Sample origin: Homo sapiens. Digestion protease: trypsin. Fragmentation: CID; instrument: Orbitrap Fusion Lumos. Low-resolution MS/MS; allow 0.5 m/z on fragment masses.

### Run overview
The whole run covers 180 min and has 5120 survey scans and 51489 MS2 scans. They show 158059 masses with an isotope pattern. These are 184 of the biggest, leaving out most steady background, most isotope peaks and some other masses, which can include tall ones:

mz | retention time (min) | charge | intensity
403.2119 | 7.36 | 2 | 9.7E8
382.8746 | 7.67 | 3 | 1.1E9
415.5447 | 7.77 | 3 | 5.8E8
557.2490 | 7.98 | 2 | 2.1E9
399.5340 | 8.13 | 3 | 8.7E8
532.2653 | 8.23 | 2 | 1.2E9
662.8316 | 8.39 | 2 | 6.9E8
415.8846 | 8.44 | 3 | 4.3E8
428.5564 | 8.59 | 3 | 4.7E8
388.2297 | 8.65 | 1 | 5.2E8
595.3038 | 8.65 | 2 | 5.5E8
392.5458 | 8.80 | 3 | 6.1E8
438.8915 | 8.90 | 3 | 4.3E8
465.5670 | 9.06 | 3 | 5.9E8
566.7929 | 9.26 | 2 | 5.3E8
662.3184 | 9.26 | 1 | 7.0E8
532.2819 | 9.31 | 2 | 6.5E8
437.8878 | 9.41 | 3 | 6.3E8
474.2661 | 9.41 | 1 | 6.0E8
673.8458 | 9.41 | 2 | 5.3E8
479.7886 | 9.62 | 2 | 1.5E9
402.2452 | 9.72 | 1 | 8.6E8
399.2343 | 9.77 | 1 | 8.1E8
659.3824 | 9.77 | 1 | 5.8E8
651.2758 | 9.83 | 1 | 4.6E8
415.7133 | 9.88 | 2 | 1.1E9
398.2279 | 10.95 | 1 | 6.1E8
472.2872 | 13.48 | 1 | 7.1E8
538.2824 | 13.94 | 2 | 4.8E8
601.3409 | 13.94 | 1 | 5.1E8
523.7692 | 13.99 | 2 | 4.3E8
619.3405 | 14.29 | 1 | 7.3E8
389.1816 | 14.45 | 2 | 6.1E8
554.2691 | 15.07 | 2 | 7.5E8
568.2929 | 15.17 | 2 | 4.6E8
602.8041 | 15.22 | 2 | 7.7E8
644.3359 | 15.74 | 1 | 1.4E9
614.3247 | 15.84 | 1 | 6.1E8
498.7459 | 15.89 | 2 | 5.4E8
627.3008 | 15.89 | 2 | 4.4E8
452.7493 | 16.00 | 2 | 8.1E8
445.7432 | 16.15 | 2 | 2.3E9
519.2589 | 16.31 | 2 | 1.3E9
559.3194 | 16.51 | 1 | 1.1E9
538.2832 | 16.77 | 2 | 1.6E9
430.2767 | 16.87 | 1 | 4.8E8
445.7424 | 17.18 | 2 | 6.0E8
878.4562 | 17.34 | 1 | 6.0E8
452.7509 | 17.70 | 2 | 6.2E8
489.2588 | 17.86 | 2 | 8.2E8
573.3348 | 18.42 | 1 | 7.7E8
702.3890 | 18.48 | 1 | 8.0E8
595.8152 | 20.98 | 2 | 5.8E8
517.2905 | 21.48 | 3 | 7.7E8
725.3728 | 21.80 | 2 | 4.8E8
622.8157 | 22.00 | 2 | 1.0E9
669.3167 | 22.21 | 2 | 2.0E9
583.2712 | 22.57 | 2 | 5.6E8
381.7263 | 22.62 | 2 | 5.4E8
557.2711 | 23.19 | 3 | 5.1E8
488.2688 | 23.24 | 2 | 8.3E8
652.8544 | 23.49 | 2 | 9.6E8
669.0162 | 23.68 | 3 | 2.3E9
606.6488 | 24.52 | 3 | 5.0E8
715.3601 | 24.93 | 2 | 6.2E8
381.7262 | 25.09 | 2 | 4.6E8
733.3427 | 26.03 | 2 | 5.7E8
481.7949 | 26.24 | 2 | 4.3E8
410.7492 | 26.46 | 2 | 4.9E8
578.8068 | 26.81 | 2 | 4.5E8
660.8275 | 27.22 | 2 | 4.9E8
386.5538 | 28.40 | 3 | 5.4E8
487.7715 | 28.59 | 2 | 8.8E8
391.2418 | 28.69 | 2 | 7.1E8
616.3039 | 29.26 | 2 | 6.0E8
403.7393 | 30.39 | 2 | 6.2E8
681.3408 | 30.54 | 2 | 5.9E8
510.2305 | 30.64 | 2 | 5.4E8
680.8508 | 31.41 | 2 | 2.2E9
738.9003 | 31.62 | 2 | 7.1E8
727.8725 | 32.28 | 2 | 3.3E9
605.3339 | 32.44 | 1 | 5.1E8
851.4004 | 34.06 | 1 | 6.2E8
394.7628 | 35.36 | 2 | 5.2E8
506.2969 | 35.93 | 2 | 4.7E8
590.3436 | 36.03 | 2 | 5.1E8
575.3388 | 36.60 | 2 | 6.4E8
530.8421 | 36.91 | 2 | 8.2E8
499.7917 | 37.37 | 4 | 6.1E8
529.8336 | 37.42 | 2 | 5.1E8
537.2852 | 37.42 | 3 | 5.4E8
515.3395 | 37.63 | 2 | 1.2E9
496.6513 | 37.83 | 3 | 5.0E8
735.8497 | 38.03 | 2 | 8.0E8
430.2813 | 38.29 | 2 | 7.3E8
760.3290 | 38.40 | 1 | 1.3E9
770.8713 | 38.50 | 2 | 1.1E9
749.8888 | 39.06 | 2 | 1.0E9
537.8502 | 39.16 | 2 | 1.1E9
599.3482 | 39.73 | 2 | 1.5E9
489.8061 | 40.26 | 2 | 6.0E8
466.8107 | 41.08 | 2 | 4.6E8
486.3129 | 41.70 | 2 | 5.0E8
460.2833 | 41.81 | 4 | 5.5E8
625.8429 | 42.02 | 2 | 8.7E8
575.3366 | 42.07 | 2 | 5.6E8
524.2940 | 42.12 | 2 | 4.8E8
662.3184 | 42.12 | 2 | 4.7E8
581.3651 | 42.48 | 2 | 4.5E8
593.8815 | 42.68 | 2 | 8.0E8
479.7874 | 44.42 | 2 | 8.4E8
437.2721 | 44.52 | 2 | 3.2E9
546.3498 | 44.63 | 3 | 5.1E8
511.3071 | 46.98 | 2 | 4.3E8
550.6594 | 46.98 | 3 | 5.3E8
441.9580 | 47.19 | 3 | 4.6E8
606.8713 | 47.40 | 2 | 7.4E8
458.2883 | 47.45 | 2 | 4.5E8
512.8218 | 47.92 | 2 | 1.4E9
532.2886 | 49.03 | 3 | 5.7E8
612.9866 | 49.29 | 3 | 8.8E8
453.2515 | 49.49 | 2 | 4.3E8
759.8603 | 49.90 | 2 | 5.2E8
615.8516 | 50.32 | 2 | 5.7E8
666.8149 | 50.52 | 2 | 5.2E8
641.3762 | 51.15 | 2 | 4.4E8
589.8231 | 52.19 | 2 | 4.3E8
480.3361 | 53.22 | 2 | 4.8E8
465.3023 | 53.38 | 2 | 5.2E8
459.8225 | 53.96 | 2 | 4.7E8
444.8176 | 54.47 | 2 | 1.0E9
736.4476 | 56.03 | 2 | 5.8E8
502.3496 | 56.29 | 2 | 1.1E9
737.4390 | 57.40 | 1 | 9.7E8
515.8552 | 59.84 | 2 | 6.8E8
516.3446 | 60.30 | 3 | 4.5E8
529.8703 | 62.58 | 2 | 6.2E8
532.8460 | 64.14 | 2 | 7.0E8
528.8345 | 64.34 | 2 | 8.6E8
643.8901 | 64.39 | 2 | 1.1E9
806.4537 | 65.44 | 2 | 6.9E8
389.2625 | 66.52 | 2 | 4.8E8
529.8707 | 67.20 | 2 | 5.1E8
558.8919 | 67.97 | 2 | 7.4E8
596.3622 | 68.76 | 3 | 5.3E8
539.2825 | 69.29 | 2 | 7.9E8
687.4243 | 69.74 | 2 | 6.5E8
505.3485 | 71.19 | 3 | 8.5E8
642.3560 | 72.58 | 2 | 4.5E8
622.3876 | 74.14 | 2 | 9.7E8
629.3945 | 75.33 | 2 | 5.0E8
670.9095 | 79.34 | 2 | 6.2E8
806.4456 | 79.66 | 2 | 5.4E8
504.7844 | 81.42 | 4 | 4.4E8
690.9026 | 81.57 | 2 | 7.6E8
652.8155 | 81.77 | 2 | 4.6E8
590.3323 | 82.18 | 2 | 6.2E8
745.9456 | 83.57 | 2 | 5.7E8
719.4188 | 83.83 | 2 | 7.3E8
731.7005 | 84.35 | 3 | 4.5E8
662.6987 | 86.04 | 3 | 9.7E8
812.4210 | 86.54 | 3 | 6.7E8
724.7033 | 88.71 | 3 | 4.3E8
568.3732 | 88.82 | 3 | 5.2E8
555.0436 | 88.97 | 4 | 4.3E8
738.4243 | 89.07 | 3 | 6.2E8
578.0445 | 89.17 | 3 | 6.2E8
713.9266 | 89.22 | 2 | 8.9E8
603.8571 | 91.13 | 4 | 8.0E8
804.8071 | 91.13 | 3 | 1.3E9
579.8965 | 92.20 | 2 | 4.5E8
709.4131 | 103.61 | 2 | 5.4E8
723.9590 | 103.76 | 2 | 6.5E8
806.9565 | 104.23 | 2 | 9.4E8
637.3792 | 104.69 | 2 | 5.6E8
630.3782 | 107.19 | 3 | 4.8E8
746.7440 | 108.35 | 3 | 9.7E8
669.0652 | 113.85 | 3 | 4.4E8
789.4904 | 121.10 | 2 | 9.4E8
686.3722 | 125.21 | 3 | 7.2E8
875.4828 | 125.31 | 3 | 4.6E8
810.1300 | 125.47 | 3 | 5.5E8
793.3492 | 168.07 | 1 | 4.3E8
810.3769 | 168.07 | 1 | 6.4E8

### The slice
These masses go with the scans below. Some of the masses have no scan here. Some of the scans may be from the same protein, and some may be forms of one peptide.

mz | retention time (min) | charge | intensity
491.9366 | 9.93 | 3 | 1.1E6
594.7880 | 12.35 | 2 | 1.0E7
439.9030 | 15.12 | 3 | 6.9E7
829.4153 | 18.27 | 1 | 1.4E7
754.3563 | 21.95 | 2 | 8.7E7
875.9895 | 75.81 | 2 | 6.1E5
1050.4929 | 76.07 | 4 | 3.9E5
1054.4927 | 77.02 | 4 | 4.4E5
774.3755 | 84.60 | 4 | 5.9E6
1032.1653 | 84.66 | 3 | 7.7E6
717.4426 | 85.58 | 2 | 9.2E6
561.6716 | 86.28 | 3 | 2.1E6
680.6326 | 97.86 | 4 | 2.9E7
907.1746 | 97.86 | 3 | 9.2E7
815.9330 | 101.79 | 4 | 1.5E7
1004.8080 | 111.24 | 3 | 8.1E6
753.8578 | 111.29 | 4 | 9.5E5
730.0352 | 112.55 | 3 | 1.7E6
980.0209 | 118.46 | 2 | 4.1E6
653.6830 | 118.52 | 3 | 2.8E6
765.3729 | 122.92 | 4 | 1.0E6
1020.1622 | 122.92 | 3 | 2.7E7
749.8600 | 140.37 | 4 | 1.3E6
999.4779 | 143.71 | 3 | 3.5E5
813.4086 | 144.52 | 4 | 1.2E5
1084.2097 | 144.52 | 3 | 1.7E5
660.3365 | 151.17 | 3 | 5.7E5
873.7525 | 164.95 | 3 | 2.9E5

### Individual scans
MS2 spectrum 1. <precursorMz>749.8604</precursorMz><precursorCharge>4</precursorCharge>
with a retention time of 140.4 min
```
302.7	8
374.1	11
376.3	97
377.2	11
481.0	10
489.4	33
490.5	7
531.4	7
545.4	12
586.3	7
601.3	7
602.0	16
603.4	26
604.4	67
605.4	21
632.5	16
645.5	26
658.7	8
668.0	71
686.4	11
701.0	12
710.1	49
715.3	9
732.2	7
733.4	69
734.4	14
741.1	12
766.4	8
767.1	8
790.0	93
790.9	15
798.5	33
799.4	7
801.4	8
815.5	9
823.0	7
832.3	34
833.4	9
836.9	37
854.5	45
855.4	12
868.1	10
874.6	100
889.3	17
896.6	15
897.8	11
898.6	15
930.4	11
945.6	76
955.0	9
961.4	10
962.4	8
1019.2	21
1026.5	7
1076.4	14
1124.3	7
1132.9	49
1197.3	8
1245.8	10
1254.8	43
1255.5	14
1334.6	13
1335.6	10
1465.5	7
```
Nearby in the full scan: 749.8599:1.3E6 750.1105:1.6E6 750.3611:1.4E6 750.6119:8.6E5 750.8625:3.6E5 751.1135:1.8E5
Candidate sequences:
#1 [+229.1629]-ATEDGEEDEEMIESIENLEDLK[+229.1629]	high, 99%
From: DNA replication licensing factor MCM2 (MCM2, P49736)
Ions assigned: y1 at 376.3; b12^2 at 790.0; b15-H2O^2 at 945.6; b10^2 at 668.0; y4 at 733.4; y3 at 604.4; y10^2 at 710.1; b18^2 at 1132.9; b13^2 at 854.5; b20^2 at 1254.8; b6 or y12^2 at 832.3; y2 at 489.4; b9^2 at 603.4; y9^2 at 645.5; b16^2 at 1019.2; y3 13C at 605.4; y8^2 at 602.0; y13^2 at 896.6; y4 13C at 734.4; b8 at 1076.4; b10 at 1334.6; y7^2 at 545.4; y1 13C at 377.2; y6^2 at 481.0; b20-H2O^2 at 1245.8; b10 13C at 1335.6; b7 at 961.4; b19^2 at 1197.3; y11^2 at 766.4; y3^2 at 302.7; y2 13C at 490.5; y3-H2O at 586.3; b3 at 531.4; b11 at 1465.5; y12-H2O^2 at 823.0

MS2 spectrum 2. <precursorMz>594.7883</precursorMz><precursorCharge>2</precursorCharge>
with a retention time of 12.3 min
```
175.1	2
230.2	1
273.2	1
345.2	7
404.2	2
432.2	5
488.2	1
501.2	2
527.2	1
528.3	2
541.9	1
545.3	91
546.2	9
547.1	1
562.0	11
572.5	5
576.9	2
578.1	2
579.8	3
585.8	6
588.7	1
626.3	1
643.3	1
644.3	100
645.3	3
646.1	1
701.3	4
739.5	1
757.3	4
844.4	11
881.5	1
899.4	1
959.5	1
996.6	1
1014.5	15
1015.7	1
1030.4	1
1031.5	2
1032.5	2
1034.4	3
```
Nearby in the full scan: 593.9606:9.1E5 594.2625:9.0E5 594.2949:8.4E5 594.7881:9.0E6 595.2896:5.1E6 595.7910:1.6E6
Candidate sequences:
#1 [+229.1629]-DSPDGPTDR	high, 99%
From: E3 ubiquitin-protein ligase LRSAM1 (LRSAM1, Q6UWE0)
Ions assigned: b4 at 644.3; y5 at 545.3; b8 at 1014.5; y8 at 844.4; y5 13C at 546.2; b1 at 345.2; precursor-H2O^2 at 585.8; b2 at 432.2; b5 at 701.3; y7 at 757.3; b4 13C at 645.3; y1 at 175.1; a2 at 404.2; b7 at 899.4; b8 13C at 1015.7

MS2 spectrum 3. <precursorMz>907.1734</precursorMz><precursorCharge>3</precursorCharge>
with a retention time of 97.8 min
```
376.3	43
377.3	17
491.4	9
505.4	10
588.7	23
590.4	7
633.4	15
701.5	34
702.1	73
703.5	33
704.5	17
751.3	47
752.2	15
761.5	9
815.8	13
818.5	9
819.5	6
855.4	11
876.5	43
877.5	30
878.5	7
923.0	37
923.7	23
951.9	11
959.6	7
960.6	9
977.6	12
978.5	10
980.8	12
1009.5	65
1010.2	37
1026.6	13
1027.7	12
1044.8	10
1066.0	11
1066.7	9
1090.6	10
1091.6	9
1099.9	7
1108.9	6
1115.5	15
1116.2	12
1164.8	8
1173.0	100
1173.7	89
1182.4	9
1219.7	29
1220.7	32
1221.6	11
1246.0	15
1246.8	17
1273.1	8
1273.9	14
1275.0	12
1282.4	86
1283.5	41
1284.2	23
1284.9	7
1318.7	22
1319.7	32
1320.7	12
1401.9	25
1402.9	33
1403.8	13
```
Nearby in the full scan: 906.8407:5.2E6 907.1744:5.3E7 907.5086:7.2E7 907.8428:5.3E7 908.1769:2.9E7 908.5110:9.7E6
Candidate sequences:
#1 [+229.1629]-FGAQQDTIEVPEK[+229.1629]DLVDK[+229.1629]	high, 99%
From: DNA replication licensing factor MCM2 (MCM2, P49736)
Ions assigned: b17^2 at 1173.0; b14^2 at 1009.5; y9^2 at 751.3; b6 at 876.5; y1 at 376.3; y12^2 at 923.0; y8^2 at 701.5; y4 at 703.5; b6 13C at 877.5; b9 at 1219.7; y8 at 1401.9; b10 at 1318.7; y4 13C at 704.5; b16^2 at 1115.5; b4 at 633.4; y10^2 at 815.8; b7 at 977.6; b15^2 at 1066.0; b13^2 at 951.9; b8 at 1090.6; b3 at 505.4; y2 at 491.4; y5 at 818.5; b5 at 761.5; y3 at 590.4; b7-H2O at 959.6; y15-NH3^2 at 1099.9

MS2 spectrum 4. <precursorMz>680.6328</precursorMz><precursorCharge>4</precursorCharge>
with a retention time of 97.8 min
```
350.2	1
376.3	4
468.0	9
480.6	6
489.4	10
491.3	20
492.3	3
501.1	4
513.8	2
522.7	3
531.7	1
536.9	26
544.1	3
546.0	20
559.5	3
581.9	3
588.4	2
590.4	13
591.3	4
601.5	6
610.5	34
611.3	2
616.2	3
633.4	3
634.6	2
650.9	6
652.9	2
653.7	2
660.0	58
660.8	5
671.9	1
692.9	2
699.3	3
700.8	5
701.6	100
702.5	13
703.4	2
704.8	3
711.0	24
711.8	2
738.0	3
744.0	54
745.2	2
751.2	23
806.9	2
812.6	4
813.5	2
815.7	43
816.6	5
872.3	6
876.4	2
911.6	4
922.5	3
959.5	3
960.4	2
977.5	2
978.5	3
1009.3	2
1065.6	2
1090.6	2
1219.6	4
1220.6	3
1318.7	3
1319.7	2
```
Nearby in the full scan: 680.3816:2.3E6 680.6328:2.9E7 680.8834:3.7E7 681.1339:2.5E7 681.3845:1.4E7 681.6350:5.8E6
Same neutral mass as scan 3, in a different charge state and at about the same time. Shared peaks include that scan's b14^2, y1, y2, y3, y8^2, y9^2, y10^2 and y12^2.
Candidate sequences:
#1 [+229.1629]-FGAQQDTIEVPEK[+229.1629]DLVDK[+229.1629]	high, 99%
From: DNA replication licensing factor MCM2 (MCM2, P49736)
Ions assigned: y8^2 at 701.6; b10^2 at 660.0; y10^2 at 815.7; b9^2 at 610.5; y9^2 at 751.2; y2 at 491.3; b8^2 at 546.0; y3 at 590.4; b7^2 at 489.4; b10-H2O^2 at 650.9; y11^2 at 872.3; b9-H2O^2 at 601.5; b9 at 1219.6; y3 13C at 591.3; y1 at 376.3; b4 at 633.4; y12^2 at 922.5; b7-H2O at 959.5; b10 at 1318.7; y2 13C at 492.3; b9 13C at 1220.6; b7 at 977.5; b14^2 at 1009.3; b8 at 1090.6; y7^2 at 652.9; b10 13C at 1319.7; b7-H2O 13C at 960.4

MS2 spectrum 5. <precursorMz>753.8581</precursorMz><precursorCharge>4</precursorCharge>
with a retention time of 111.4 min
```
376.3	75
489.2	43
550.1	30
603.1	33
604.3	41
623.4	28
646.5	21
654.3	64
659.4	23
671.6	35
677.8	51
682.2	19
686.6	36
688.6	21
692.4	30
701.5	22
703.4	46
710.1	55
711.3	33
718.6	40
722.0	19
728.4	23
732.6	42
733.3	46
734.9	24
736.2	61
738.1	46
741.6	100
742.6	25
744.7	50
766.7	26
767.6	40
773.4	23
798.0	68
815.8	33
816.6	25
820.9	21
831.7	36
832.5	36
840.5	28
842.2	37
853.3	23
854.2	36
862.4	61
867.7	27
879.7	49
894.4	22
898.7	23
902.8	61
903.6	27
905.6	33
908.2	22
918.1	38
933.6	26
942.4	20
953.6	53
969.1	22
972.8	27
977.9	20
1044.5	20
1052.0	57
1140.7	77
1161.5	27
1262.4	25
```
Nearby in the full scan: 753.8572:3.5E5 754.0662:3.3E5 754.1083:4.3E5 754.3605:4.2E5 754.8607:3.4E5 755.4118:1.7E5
Compared with scan 1, this peptide measures about 15.99 Da heavier. Shared peaks include scan 1's y1, y2, y3, y4 and y11^2. Shifted by that mass, divided by the ion's charge: that scan's b12^2 to 798.0, b13^2 to 862.4, b18^2 to 1140.7, b20^2 to 1262.4.
Candidate sequences:
#1 [+229.1629]-ATEDGEEDEEM[+15.9949]IESIENLEDLK[+229.1629]	fairly high, 90%
From: DNA replication licensing factor MCM2 (MCM2, P49736)
Ions assigned: b11^2 at 741.6; b18^2 at 1140.7; y1 at 376.3; b12^2 at 798.0; b13^2 at 862.4; b15-H2O^2 at 953.6; y4 at 733.3; b5 at 703.4; y2 at 489.2; y3 at 604.3; b6 at 832.5; y11^2 at 766.7; b20^2 at 1262.4; b13-H2O^2 at 853.3; y14^2 at 969.1

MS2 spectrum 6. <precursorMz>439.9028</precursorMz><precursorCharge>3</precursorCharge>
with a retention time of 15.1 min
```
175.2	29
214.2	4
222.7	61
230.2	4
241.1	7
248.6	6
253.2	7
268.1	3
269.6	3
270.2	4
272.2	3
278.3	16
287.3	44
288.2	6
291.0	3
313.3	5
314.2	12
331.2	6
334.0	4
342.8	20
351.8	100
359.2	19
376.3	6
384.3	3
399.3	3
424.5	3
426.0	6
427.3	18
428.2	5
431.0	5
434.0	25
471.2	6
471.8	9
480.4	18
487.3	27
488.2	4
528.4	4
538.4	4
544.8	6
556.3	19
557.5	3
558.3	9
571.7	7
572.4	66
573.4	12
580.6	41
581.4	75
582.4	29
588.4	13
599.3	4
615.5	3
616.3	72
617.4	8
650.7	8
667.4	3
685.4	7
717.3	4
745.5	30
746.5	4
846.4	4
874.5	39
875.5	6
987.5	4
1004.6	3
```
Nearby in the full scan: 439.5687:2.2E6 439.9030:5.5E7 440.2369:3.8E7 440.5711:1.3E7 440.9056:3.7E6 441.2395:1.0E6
Candidate sequences:
#1 [+229.1629]-EQEEELRR	high, 99%
From: Hepatoma-derived growth factor-related protein 2 (HDGFL2, Q7Z4V5)
Ions assigned: y5^2 at 351.8; b3 at 616.3; b7^2 at 572.4; y3^2 at 222.7; y4^2 at 287.3; b5 at 874.5; b4 at 745.5; y1 at 175.2; b2 at 487.3; precursor-H2O^3 at 434.0; y5-H2O^2 at 342.8; b1 at 359.2; y4-NH3 at 556.3; y7^2 at 480.4; y3-NH3 at 427.3; y4-H2O^2 or y6^3 at 278.3; a3 at 588.4; y2-NH3 at 314.2; b3 13C at 617.4; y5-NH3 at 685.4; b5 13C at 875.5; y3-NH3 13C at 428.2; y2-H2O at 313.3; b4 13C at 746.5; b6 at 987.5; b3-NH3 at 599.3; b2 13C at 488.2; y4-NH3 13C at 557.5

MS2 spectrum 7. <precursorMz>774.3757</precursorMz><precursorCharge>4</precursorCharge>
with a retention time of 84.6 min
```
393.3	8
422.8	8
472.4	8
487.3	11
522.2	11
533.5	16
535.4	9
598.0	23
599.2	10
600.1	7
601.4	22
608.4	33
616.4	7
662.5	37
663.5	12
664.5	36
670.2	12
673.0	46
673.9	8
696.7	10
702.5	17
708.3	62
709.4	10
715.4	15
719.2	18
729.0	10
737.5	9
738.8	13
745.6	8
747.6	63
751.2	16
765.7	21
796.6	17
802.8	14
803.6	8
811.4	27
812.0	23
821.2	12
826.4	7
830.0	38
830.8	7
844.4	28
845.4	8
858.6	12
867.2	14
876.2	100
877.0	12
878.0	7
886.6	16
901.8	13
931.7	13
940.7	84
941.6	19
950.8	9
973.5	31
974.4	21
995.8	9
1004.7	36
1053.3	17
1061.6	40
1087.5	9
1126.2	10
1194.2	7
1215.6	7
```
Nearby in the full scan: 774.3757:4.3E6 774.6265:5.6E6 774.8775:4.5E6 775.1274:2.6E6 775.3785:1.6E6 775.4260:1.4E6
Candidate sequences:
#1 [+229.1629]-ELENEENQEEQGLEEK[+229.1629]GEEFAR	high, 99%
From: Protein NOXP20 (FAM114A1, Q8IWE2)
Ions assigned: y13^2 at 876.2; y14^2 at 940.7; y11^2 at 747.6; y6 at 708.3; b9^2 at 673.0; y16^2 at 1061.6; b12^2 at 830.0; y9^2 at 662.5; y15^2 at 1004.7; b8^2 at 608.4; b6 at 973.5; b5 at 844.4; y12^2 at 811.4; y8^2 at 598.0; b3 at 601.4; b6 13C at 974.4; y10^2 at 719.2; y7^2 at 533.5; b13^2 at 886.6; y17^3 at 751.2; b4 at 715.4; y15^3 at 670.2; y4 at 522.2; y6 13C at 709.4; y17^2 at 1126.2; b7 at 1087.5; y3 at 393.3; b2 at 472.4; b5 13C at 845.4; b16^2 at 1194.2; b5-H2O at 826.4; b8 at 1215.6

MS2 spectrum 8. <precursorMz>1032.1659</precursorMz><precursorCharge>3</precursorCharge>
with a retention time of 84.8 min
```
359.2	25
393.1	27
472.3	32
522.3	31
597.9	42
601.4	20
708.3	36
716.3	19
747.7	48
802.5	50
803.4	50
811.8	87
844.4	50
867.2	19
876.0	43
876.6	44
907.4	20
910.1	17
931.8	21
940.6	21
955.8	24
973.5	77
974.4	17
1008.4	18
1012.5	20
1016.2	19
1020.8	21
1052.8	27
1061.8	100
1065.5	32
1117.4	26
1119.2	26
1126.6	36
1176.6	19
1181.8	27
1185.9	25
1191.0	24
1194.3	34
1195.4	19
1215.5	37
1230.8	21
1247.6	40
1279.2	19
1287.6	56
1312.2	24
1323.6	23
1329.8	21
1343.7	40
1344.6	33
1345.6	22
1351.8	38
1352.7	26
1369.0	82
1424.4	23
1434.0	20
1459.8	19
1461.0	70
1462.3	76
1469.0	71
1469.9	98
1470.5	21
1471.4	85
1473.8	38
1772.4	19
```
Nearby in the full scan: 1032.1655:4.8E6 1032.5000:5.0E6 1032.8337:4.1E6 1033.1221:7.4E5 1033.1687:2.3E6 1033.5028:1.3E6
Same neutral mass as scan 7, at another charge and at about the same time. Shared peaks include scan 7's y4, y6, y8^2, y11^2, y12^2, y13^2, y14^2 and y16^2.
Candidate sequences:
#1 [+229.1629]-ELENEENQEEQGLEEK[+229.1629]GEEFAR	high, 99%
From: Protein NOXP20 (FAM114A1, Q8IWE2)
Ions assigned: y16^2 at 1061.8; y12^2 at 811.8; y21^2 at 1369.0; b6 at 973.5; b21^2 at 1461.0; b18^2 at 1287.6; b5 at 844.4; y11^2 at 747.7; y13^2 at 876.0; y8^2 at 597.9; y19^2 at 1247.6; b19^2 at 1351.8; b10 at 1473.8; b8 at 1215.5; y6 at 708.3; b16^2 at 1194.3; b2 at 472.3; y7 at 1065.5; y4 at 522.3; y3 at 393.1; b1 at 359.2; y18^2 at 1191.0; y20^2 at 1312.2; y9 at 1323.6; y14^2 at 940.6; b3 at 601.4; y8-H2O at 1176.6; b6 13C at 974.4

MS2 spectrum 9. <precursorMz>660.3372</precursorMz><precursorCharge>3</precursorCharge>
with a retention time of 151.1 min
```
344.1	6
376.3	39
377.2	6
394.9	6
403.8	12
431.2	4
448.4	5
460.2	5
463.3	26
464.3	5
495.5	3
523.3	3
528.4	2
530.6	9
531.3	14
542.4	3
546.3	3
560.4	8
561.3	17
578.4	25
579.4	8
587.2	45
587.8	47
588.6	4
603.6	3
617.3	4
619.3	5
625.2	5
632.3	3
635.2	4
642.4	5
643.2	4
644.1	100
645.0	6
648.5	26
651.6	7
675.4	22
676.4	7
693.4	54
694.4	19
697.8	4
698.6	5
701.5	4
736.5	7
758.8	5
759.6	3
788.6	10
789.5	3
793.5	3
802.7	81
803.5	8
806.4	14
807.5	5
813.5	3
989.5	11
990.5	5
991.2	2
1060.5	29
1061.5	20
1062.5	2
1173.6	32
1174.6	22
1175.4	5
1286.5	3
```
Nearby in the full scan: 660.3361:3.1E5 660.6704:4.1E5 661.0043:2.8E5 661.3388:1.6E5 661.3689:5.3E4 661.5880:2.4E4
Candidate sequences: no reliable match

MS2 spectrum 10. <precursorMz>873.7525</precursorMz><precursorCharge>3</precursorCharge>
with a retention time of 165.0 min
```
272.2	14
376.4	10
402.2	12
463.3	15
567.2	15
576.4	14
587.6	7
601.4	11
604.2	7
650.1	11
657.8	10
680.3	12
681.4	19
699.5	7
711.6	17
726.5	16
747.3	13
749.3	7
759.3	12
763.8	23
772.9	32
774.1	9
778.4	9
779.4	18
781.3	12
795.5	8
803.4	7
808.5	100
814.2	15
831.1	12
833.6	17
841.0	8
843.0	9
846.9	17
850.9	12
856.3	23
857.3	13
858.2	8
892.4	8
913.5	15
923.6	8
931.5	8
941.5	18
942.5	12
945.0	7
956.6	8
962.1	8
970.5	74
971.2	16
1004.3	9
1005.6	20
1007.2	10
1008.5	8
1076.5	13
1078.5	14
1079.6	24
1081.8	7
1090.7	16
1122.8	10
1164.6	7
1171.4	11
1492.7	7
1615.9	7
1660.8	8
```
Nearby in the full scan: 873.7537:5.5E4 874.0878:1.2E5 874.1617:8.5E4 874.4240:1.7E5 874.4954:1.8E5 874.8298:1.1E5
Candidate sequences:
#1 [+229.1629]-GC[+47.9847]ELVDLADEVASVYQSYQPR	fairly high, 85%
From: Mitochondrial antiviral-signaling protein (MAVS, Q7Z434)
Ions assigned: y17^2 at 970.5; y7 at 941.5; b5 at 779.4; b11^2 at 711.6; b3 at 567.2; y2 at 272.2; b8 at 1078.5; b12^2 at 747.3; b4 at 680.3; b14-H2O^2 at 831.1; b13-H2O^2 at 781.3; y7 13C at 942.5; y6 at 778.4; b14-H2O at 1660.8; y7-H2O at 923.6; b12 at 1492.7

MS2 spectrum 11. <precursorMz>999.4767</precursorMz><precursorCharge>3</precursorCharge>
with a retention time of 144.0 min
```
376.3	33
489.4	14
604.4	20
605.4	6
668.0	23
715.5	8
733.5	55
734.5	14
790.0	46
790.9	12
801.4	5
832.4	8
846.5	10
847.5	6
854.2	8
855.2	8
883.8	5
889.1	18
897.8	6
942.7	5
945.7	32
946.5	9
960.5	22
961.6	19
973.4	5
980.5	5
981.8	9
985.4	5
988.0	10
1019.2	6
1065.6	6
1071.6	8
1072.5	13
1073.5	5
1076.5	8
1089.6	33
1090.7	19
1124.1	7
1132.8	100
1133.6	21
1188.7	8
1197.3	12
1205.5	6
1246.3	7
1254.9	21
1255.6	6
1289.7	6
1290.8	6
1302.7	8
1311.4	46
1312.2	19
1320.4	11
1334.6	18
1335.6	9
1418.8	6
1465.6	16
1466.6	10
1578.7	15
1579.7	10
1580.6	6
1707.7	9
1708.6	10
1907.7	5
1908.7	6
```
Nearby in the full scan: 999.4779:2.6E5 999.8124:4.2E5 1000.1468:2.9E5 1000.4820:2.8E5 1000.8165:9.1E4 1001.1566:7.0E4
Same neutral mass as scan 1, in a different charge state, but 4 min later. Recurring here: that scan's b12^2, b18^2, b19^2, b20^2, y1, y2, y3 and y4.
Candidate sequences:
#1 [+229.1629]-ATEDGEEDEEMIESIENLEDLK[+229.1629]	high, 99%
From: DNA replication licensing factor MCM2 (MCM2, P49736)
Ions assigned: b18^2 at 1132.8; y4 at 733.5; b12^2 at 790.0; b21^2 at 1311.4; y7 at 1089.6; y1 at 376.3; b15-H2O^2 at 945.7; b10^2 at 668.0; y6 at 960.5; b20^2 at 1254.9; y3 at 604.4; y7 13C at 1090.7; b10 at 1334.6; b14-H2O^2 at 889.1; b11 at 1465.6; b12 at 1578.7; y2 at 489.4; y4 13C at 734.5; y7-NH3 at 1072.5; b19^2 at 1197.3; b11 13C at 1466.6; b13 13C at 1708.6; b12 13C at 1579.7; y5 at 846.5; b13 at 1707.7; b10 13C at 1335.6; b8 at 1076.5; b6 at 832.4; y7-H2O at 1071.6; y4-H2O at 715.5; b14^2 at 897.8; y3 13C at 605.4; y5 13C at 847.5; b9 at 1205.5; y9 at 1289.7; y10 at 1418.8; y9 13C at 1290.8; y7-NH3 13C at 1073.5

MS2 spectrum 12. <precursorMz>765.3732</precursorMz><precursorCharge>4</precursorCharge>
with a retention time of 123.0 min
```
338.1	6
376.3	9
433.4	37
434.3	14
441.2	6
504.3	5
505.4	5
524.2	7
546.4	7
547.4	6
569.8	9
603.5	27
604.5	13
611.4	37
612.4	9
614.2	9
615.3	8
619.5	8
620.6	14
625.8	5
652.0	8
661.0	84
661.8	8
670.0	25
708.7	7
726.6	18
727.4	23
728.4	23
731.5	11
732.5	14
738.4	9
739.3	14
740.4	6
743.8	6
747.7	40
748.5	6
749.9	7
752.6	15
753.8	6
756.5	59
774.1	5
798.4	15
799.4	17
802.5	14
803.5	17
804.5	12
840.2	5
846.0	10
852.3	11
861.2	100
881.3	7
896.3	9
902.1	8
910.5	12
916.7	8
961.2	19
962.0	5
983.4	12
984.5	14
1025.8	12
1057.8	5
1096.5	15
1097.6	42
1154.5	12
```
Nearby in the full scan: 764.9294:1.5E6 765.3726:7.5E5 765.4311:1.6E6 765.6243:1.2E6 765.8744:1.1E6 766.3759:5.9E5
Candidate sequences:
#1 [+229.1629]-GAFNFDQETVINPETGEQIQSWYR	high, 99%
From: Dipeptidyl peptidase 3 (DPP3, Q9NY33)
Ions assigned: y14^2 at 861.2; y12^2 at 747.7; y4 at 611.4; y16^2 at 961.2; y5 at 739.3; y15^2 at 910.5; y17^2 at 1025.8; y6 at 852.3; y4 13C at 612.4; b14^2 at 896.3; a5 or y12-H2O^2 at 738.4; b4 at 619.5; b6 at 881.3; y3 at 524.2; y2 at 338.1; y5 13C at 740.4

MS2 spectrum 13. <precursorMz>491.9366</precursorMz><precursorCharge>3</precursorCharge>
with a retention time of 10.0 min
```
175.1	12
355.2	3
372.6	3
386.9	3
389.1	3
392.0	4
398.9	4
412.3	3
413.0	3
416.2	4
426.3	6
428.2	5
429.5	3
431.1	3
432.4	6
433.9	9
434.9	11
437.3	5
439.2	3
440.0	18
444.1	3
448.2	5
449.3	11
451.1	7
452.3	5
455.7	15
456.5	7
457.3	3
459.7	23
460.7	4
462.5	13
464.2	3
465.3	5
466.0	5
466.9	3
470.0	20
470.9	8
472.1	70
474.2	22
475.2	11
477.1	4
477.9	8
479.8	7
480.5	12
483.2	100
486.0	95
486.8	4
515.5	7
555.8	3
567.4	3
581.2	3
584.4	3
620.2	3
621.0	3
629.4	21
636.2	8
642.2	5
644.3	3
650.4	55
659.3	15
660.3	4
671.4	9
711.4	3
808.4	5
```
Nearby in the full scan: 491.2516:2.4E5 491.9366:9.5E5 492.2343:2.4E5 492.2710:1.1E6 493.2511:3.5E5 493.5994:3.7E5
Compared with scan 6, the neutral mass is about 156.10 Da heavier. The peaks in common include that scan's y1 and y7^2. Moved by the same mass, divided by the ion's charge: scan 6's b7^2 to 650.4 (b8^2 here).
Candidate sequences:
#1 [+229.1629]-REQEEELRR	fairly high, 95%
From: Hepatoma-derived growth factor-related protein 2 (HDGFL2, Q7Z4V5)
Ions assigned: precursor-H2O^3 at 486.0; b8^2 at 650.4; y7^2 at 480.5; y1 at 175.1; y6^2 at 416.2

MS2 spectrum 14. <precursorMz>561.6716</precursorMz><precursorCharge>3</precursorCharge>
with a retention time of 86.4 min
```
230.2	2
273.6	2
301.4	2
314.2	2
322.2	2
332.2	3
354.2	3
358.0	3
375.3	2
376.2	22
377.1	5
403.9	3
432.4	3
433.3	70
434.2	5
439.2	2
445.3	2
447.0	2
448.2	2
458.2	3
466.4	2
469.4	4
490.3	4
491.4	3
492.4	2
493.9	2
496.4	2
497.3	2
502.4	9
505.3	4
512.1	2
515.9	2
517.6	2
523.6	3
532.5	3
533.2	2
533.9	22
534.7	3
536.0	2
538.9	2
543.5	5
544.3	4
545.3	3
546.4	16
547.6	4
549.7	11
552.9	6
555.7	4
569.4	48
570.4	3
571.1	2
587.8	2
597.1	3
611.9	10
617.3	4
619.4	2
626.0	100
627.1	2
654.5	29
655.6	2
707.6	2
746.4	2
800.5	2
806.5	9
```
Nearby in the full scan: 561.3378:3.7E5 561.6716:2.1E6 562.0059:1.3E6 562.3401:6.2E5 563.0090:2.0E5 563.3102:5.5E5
Candidate sequences:
#1 [+229.1629]-HVQLVMEAIGK[+229.1629]	high, 99%
From: RRP12-like protein (RRP12, Q5JTH9)
Ions assigned: b9^2 at 626.0; y2 at 433.3; b8^2 at 569.4; b10^2 at 654.5; y1 at 376.2; b7^2 at 533.9; y3 at 546.4; b5 at 806.5; y1 13C at 377.1; y2 13C at 434.2; b6^2 at 469.4; b5^2 at 403.9; y6^2 at 439.2

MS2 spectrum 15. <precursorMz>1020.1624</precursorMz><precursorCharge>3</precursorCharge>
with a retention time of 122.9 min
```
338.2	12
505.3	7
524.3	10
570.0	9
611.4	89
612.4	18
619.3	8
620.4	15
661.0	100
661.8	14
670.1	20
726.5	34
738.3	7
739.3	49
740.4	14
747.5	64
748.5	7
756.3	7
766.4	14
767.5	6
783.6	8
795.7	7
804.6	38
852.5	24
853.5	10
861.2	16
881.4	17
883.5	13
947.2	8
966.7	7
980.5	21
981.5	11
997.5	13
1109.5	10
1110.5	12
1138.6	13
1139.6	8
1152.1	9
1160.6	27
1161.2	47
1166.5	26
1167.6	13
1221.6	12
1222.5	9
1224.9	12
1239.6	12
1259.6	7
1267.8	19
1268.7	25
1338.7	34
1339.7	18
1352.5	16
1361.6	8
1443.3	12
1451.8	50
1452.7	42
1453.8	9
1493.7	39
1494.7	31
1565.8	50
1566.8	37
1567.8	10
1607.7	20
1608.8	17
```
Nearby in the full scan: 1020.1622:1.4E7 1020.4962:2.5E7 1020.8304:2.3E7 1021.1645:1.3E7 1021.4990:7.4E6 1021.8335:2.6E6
Same neutral mass as scan 12, in a different charge state and at about the same time. Recurring here: that scan's b6, y2, y3, y4, y5, y6, y12^2 and y14^2.
Candidate sequences:
#1 [+229.1629]-GAFNFDQETVINPETGEQIQSWYR	high, 99%
From: Dipeptidyl peptidase 3 (DPP3, Q9NY33)
Ions assigned: y4 at 611.4; y12^2 at 747.5; b11 at 1451.8; b12 at 1565.8; y5 at 739.3; b11 13C at 1452.7; y12 at 1493.7; y13^2 at 804.6; b12 13C at 1566.8; b11^2 at 726.5; b10 at 1338.7; y12 13C at 1494.7; b19^2 at 1160.6; y9 at 1166.5; y6 at 852.5; y7 at 980.5; y13 at 1607.7; b10^2 at 670.1; y10 at 1267.8; b10 13C at 1339.7; y4 13C at 612.4; y13 13C at 1608.8; b6 at 881.4; y14^2 at 861.2; b9^2 at 620.4; y5 13C at 740.4; b5 at 766.4; y9 13C at 1167.6; b8 at 1138.6; b9-H2O at 1221.6; y2 at 338.2; b20^2 at 1224.9; b9 at 1239.6; a8 at 1110.5; y7 13C at 981.5; y3 at 524.3; y8 at 1109.5; y6 13C at 853.5; b8^2 at 570.0; b4 at 619.3; b15^2 at 947.2; b8 13C at 1139.6; b22^2 at 1361.6; b12^2 at 783.6; b3 at 505.3; b16-H2O^2 at 966.7; b5 13C at 767.5

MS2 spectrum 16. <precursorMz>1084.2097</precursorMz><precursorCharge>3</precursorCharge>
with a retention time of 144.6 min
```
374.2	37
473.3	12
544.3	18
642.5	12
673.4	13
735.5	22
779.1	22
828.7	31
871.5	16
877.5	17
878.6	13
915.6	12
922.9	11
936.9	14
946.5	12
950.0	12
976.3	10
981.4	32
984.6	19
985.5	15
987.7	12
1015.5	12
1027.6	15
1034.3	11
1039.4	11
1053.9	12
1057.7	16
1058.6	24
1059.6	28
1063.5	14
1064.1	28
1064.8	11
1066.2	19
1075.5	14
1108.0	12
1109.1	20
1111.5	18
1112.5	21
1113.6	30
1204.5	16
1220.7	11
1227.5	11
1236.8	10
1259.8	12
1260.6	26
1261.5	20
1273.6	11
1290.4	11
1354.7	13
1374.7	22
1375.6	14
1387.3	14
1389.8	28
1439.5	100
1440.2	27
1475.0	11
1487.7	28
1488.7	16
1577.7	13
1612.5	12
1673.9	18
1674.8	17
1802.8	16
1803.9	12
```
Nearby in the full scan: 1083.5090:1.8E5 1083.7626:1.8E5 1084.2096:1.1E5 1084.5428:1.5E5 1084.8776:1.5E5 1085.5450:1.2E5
Candidate sequences:
#1 [+229.1629]-LLDSNVIEC[+57.0215]TLSVESTGQEC[+57.0215]LEAVAQR	high, 99%
From: Tyrosine-protein phosphatase non-receptor type 14 (PTPN14, Q15678)
Ions assigned: b24^2 at 1439.5; y3 at 374.2; b13-H2O^2 at 828.7; b8 at 1113.6; b11 at 1487.7; b23^2 at 1389.8; y11 at 1260.6; b10 at 1374.7; y11 13C at 1261.5; b7 at 984.6; y5 at 544.3; b13 at 1673.9; b13 13C at 1674.8; b6 at 871.5; b11 13C at 1488.7; b14 at 1802.8; b10 13C at 1375.6; y9 at 1075.5; y14 at 1577.7; y6 at 673.4; b14 13C at 1803.9; y8 at 946.5; y4 at 473.3; b17-H2O^2 at 1015.5; b25^2 at 1475.0; b9 at 1273.6

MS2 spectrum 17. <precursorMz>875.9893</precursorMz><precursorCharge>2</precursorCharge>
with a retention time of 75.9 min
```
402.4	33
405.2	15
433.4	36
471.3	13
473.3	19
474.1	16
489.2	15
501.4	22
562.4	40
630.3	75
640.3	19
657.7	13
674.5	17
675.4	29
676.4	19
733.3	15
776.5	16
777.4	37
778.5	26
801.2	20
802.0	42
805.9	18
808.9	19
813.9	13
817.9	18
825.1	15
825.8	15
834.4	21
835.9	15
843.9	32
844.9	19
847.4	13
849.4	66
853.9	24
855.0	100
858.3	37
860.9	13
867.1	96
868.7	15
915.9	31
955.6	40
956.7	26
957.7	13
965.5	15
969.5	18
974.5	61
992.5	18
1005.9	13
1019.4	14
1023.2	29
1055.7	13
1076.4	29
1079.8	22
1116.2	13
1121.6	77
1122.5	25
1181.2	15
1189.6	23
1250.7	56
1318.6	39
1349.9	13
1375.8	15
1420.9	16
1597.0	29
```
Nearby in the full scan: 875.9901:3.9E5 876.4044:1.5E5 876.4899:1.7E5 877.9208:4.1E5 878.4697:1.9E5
Candidate sequences:
#1 [+229.1629]-TAVEFGNQLEGK[+229.1629]	high, 99%
From: Protein ZNF767 (ZNF767P, Q75MW2) (or a close relative)
Ions assigned: precursor-H2O^2 at 867.1; y8 at 1121.6; b4 at 630.3; y7 at 974.5; y9 at 1250.7; y3 at 562.4; b10 at 1318.6; b5 at 777.4; y2 at 433.4; b2 at 402.4; y4 at 675.4; b8 at 1076.4; y8 13C at 1122.5; b9 at 1189.6; b3 at 501.4; b6 at 834.4; a3 at 473.3; y11 at 1420.9; b11 at 1375.8

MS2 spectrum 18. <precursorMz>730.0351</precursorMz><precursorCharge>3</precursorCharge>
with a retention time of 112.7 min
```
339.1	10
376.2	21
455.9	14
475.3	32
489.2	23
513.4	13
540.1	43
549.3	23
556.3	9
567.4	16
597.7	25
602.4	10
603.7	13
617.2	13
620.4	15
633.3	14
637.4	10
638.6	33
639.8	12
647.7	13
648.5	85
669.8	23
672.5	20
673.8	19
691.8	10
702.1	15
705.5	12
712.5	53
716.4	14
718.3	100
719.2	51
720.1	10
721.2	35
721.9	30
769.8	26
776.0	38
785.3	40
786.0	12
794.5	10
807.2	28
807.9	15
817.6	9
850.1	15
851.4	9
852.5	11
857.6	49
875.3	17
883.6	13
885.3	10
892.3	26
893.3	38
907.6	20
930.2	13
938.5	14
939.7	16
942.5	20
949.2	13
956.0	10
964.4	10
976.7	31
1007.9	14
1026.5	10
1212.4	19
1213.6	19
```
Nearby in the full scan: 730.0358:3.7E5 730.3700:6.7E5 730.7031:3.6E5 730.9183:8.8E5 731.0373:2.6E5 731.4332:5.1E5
Candidate sequences:
#1 [+229.1629]-AFMDIMSAQASSGSTSVLR	fairly high, 90%
From: RRP12-like protein (RRP12, Q5JTH9)
Ions assigned: b10^2 at 648.5; b15^2 at 857.6; y9 at 893.3; b5 or b14^2 at 807.2; b6 at 938.5; y10 at 964.4; b11^2 or y14^2 at 691.8

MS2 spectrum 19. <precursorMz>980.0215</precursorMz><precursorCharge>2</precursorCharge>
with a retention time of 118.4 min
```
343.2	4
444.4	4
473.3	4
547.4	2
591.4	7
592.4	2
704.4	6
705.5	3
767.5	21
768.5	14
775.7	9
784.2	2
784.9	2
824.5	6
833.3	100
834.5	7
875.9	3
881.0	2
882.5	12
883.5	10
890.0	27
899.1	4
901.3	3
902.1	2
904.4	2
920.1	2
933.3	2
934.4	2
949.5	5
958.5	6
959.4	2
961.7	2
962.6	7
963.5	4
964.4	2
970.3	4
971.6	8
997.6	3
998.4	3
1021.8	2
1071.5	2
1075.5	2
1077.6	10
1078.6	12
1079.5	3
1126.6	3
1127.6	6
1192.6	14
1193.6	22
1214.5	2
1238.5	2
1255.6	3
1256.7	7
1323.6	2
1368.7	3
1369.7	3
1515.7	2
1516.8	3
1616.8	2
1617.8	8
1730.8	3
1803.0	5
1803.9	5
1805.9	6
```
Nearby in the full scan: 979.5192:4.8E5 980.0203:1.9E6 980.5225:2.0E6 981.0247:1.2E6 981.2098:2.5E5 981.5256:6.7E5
Candidate sequences:
#1 [+229.1629]-LTFLEEDDK[+229.1629]DLY	high, 99%
From: Dipeptidyl peptidase 3 (DPP3, Q9NY33)
Ions assigned: b5 or b10^2 at 833.3; b11^2 at 890.0; y4 at 767.5; b8 at 1192.6; y4 13C at 768.5; y5 at 882.5; b7 at 1077.6; b9^2 at 775.7; b6 at 962.6; b3 at 591.4; b4 at 704.4; b6 13C at 963.5; b1 at 343.2; b2 at 444.4; y7 at 1126.6; y8 at 1255.6; y6 at 997.6; b4 13C at 705.5; y9 at 1368.7; y11 at 1616.8; b3 13C at 592.4; y8-NH3 at 1238.5; y10 at 1515.7

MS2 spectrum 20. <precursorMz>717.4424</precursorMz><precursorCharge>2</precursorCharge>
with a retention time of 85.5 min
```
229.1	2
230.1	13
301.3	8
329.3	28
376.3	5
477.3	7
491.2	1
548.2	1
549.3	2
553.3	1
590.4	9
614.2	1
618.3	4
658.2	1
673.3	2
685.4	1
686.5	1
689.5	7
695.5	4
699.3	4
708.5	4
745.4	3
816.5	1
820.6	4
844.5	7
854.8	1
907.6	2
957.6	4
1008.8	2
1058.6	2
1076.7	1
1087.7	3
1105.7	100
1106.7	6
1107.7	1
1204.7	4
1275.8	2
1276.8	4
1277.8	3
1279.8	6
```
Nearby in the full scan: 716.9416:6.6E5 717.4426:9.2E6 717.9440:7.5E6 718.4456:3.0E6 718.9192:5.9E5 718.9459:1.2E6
Candidate sequences:
#1 [+229.1629]-VPTSMVLTK[+229.1629]	high, 99%
From: Mitochondrial antiviral-signaling protein (MAVS, Q7Z434)
Ions assigned: y8 at 1105.7; b1 at 329.3; y3 at 590.4; a1 at 301.3; y2 at 477.3; b6 at 844.5; y4 at 689.5; y8 13C at 1106.7; y1 at 376.3; precursor-H2O^2 at 708.5; b7 at 957.6; y5 at 820.6; b5 at 745.4; y8-H2O at 1087.7; y6 at 907.6

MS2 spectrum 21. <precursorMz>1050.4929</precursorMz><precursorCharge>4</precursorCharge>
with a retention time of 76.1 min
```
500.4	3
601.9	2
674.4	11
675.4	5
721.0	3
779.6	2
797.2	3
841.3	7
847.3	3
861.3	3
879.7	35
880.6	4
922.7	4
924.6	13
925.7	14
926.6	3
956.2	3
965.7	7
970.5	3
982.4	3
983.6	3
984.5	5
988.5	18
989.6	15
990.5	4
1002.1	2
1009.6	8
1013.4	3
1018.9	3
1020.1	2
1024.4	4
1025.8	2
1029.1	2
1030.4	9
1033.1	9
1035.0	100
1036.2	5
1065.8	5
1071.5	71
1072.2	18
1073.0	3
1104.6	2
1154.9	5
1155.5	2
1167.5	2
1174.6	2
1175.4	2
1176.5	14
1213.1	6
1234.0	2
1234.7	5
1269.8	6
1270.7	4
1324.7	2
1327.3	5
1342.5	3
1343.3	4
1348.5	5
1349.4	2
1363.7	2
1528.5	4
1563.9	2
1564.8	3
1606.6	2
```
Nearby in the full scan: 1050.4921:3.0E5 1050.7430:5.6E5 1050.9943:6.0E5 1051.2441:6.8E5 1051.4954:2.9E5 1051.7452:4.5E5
Candidate sequences:
#1 [+229.1629]-EEADGNK[+229.1629]MEEEEGAK[+229.1629]GEDEEMADPM[+15.9949]EDVIIR	high, 99%
From: RRP12-like protein (RRP12, Q5JTH9)
Ions assigned: b23^3 at 1071.5; b18^3 at 879.7; y8 at 988.5; b12^2 at 925.7; b4 at 674.4; b22^3 at 1033.1; b21^3 at 1009.6; b4 13C at 675.4; y4 at 500.4; y8-H2O at 970.5; y10 at 1174.6; b7^2 at 601.9

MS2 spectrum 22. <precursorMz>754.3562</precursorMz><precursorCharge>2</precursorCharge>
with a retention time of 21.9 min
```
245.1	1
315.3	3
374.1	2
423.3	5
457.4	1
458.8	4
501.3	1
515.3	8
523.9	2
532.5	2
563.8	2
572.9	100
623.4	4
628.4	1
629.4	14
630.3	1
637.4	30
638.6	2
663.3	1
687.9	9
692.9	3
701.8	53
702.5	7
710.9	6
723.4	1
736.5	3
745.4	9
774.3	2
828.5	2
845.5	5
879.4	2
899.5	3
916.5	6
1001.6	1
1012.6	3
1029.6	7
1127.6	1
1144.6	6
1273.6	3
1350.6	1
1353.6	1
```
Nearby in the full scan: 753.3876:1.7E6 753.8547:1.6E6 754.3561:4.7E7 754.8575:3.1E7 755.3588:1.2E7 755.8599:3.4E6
Candidate sequences:
#1 [+229.1629]-ARGDSEALDEES	high, 99%
From: Hepatoma-derived growth factor-related protein 2 (HDGFL2, Q7Z4V5)
Ions assigned: b9^2 at 572.9; b11^2 at 701.8; b10^2 at 637.4; b4 at 629.4; precursor-H2O^2 at 745.4; b8^2 at 515.3; b8 at 1029.6; b9 at 1144.6; b7 at 916.5; b6 at 845.5; b6^2 at 423.3; b7^2 at 458.8; b7-NH3 at 899.5; b10 at 1273.6; b8-NH3 at 1012.6; y8 at 879.4; y7-H2O at 774.3; b9-NH3 at 1127.6; b4 13C at 630.3

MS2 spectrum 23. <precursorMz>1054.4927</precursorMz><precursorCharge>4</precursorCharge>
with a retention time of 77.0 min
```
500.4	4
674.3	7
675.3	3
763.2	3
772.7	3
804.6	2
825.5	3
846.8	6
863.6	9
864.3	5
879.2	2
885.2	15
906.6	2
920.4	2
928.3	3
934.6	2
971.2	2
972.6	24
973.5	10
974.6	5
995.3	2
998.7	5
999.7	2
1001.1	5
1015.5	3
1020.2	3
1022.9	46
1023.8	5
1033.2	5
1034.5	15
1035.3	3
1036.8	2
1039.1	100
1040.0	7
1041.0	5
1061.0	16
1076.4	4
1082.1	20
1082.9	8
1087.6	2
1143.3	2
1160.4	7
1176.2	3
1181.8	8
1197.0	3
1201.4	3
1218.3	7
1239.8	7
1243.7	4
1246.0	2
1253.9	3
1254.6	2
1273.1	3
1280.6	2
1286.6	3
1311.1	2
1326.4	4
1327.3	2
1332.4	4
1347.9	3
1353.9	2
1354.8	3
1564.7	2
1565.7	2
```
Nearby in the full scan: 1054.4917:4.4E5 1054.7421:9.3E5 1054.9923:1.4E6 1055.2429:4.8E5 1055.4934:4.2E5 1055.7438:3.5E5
Relative to scan 21, the neutral mass is about 16.00 Da heavier. The peaks in common include that scan's b4 and y4. Shifted by that mass, divided by the ion's charge: that scan's b18^3 to 885.2.
Candidate sequences:
#1 [+229.1629]-EEADGNK[+229.1629]M[+15.9949]EEEEGAK[+229.1629]GEDEEM[+15.9949]ADPMEDVIIR	high, 98%
From: RRP12-like protein (RRP12, Q5JTH9)
Ions assigned: y8 at 972.6; b23^3 at 1082.1; b18^3 at 885.2; y8 13C at 973.5; b4 at 674.3; y4 at 500.4; b4 13C at 675.3; b22^2 at 1564.7; y9 at 1087.6

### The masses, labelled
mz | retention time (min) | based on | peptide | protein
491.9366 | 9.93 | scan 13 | [+229.1629]-REQEEELRR | HDGFL2
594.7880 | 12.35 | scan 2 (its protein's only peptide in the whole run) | [+229.1629]-DSPDGPTDR | LRSAM1 (rests on one peptide)
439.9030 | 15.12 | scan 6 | [+229.1629]-EQEEELRR | HDGFL2
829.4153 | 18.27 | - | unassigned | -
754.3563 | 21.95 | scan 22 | [+229.1629]-ARGDSEALDEES | HDGFL2
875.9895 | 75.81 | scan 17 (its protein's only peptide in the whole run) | [+229.1629]-TAVEFGNQLEGK[+229.1629] | ZNF767P (or a close relative) (rests on one peptide)
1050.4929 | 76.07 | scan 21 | [+229.1629]-EEADGNK[+229.1629]MEEEEGAK[+229.1629]GEDEEMADPM[+15.9949]EDVIIR | RRP12
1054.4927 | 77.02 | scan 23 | [+229.1629]-EEADGNK[+229.1629]M[+15.9949]EEEEGAK[+229.1629]GEDEEM[+15.9949]ADPMEDVIIR | RRP12
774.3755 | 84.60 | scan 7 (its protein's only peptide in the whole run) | [+229.1629]-ELENEENQEEQGLEEK[+229.1629]GEEFAR | FAM114A1 (rests on one peptide)
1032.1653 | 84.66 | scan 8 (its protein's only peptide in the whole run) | [+229.1629]-ELENEENQEEQGLEEK[+229.1629]GEEFAR | FAM114A1 (rests on one peptide)
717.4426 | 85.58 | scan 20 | [+229.1629]-VPTSMVLTK[+229.1629] | MAVS
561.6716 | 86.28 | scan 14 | [+229.1629]-HVQLVMEAIGK[+229.1629] | RRP12
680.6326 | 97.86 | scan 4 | [+229.1629]-FGAQQDTIEVPEK[+229.1629]DLVDK[+229.1629] | MCM2
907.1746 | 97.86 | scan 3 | [+229.1629]-FGAQQDTIEVPEK[+229.1629]DLVDK[+229.1629] | MCM2
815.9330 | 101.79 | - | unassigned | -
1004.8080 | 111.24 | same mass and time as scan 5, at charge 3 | [+229.1629]-ATEDGEEDEEM[+15.9949]IESIENLEDLK[+229.1629] | MCM2
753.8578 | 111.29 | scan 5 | [+229.1629]-ATEDGEEDEEM[+15.9949]IESIENLEDLK[+229.1629] | MCM2
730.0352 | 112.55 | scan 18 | [+229.1629]-AFMDIMSAQASSGSTSVLR | RRP12
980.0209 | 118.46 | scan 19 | [+229.1629]-LTFLEEDDK[+229.1629]DLY | DPP3
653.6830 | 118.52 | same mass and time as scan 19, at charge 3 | [+229.1629]-LTFLEEDDK[+229.1629]DLY | DPP3
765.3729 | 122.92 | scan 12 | [+229.1629]-GAFNFDQETVINPETGEQIQSWYR | DPP3
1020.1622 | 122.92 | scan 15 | [+229.1629]-GAFNFDQETVINPETGEQIQSWYR | DPP3
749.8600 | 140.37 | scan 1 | [+229.1629]-ATEDGEEDEEMIESIENLEDLK[+229.1629] | MCM2
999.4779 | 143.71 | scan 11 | [+229.1629]-ATEDGEEDEEMIESIENLEDLK[+229.1629] | MCM2
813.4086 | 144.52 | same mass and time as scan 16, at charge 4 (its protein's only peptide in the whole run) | [+229.1629]-LLDSNVIEC[+57.0215]TLSVESTGQEC[+57.0215]LEAVAQR | PTPN14 (rests on one peptide)
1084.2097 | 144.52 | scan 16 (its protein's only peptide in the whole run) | [+229.1629]-LLDSNVIEC[+57.0215]TLSVESTGQEC[+57.0215]LEAVAQR | PTPN14 (rests on one peptide)
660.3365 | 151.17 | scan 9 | unassigned | -
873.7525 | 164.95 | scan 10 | [+229.1629]-GC[+47.9847]ELVDLADEVASVYQSYQPR | MAVS

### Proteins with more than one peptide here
- Scans 1, 3, 4, 5 and 11: 2 peptides of DNA replication licensing factor MCM2 (MCM2, P49736). These scans cover residues 157-178 and 851-868 of its 904 residues.
- Scans 6, 13 and 22: 3 peptides of Hepatoma-derived growth factor-related protein 2 (HDGFL2, Q7Z4V5). These scans cover residues 333-341 and 660-671 of its 671 residues.
- Scans 10 and 20: 2 peptides of Mitochondrial antiviral-signaling protein (MAVS, Q7Z434). These scans cover residues 78-98 and 363-371 of its 540 residues.
- Scans 12, 15 and 19: 2 peptides of Dipeptidyl peptidase 3 (DPP3, Q9NY33). These scans cover residues 424-435 and 467-490 of its 737 residues.
- Scans 14, 18, 21 and 23: 3 peptides of RRP12-like protein (RRP12, Q5JTH9). These scans cover residues 193-211, 981-991 and 1158-1188 of its 1297 residues.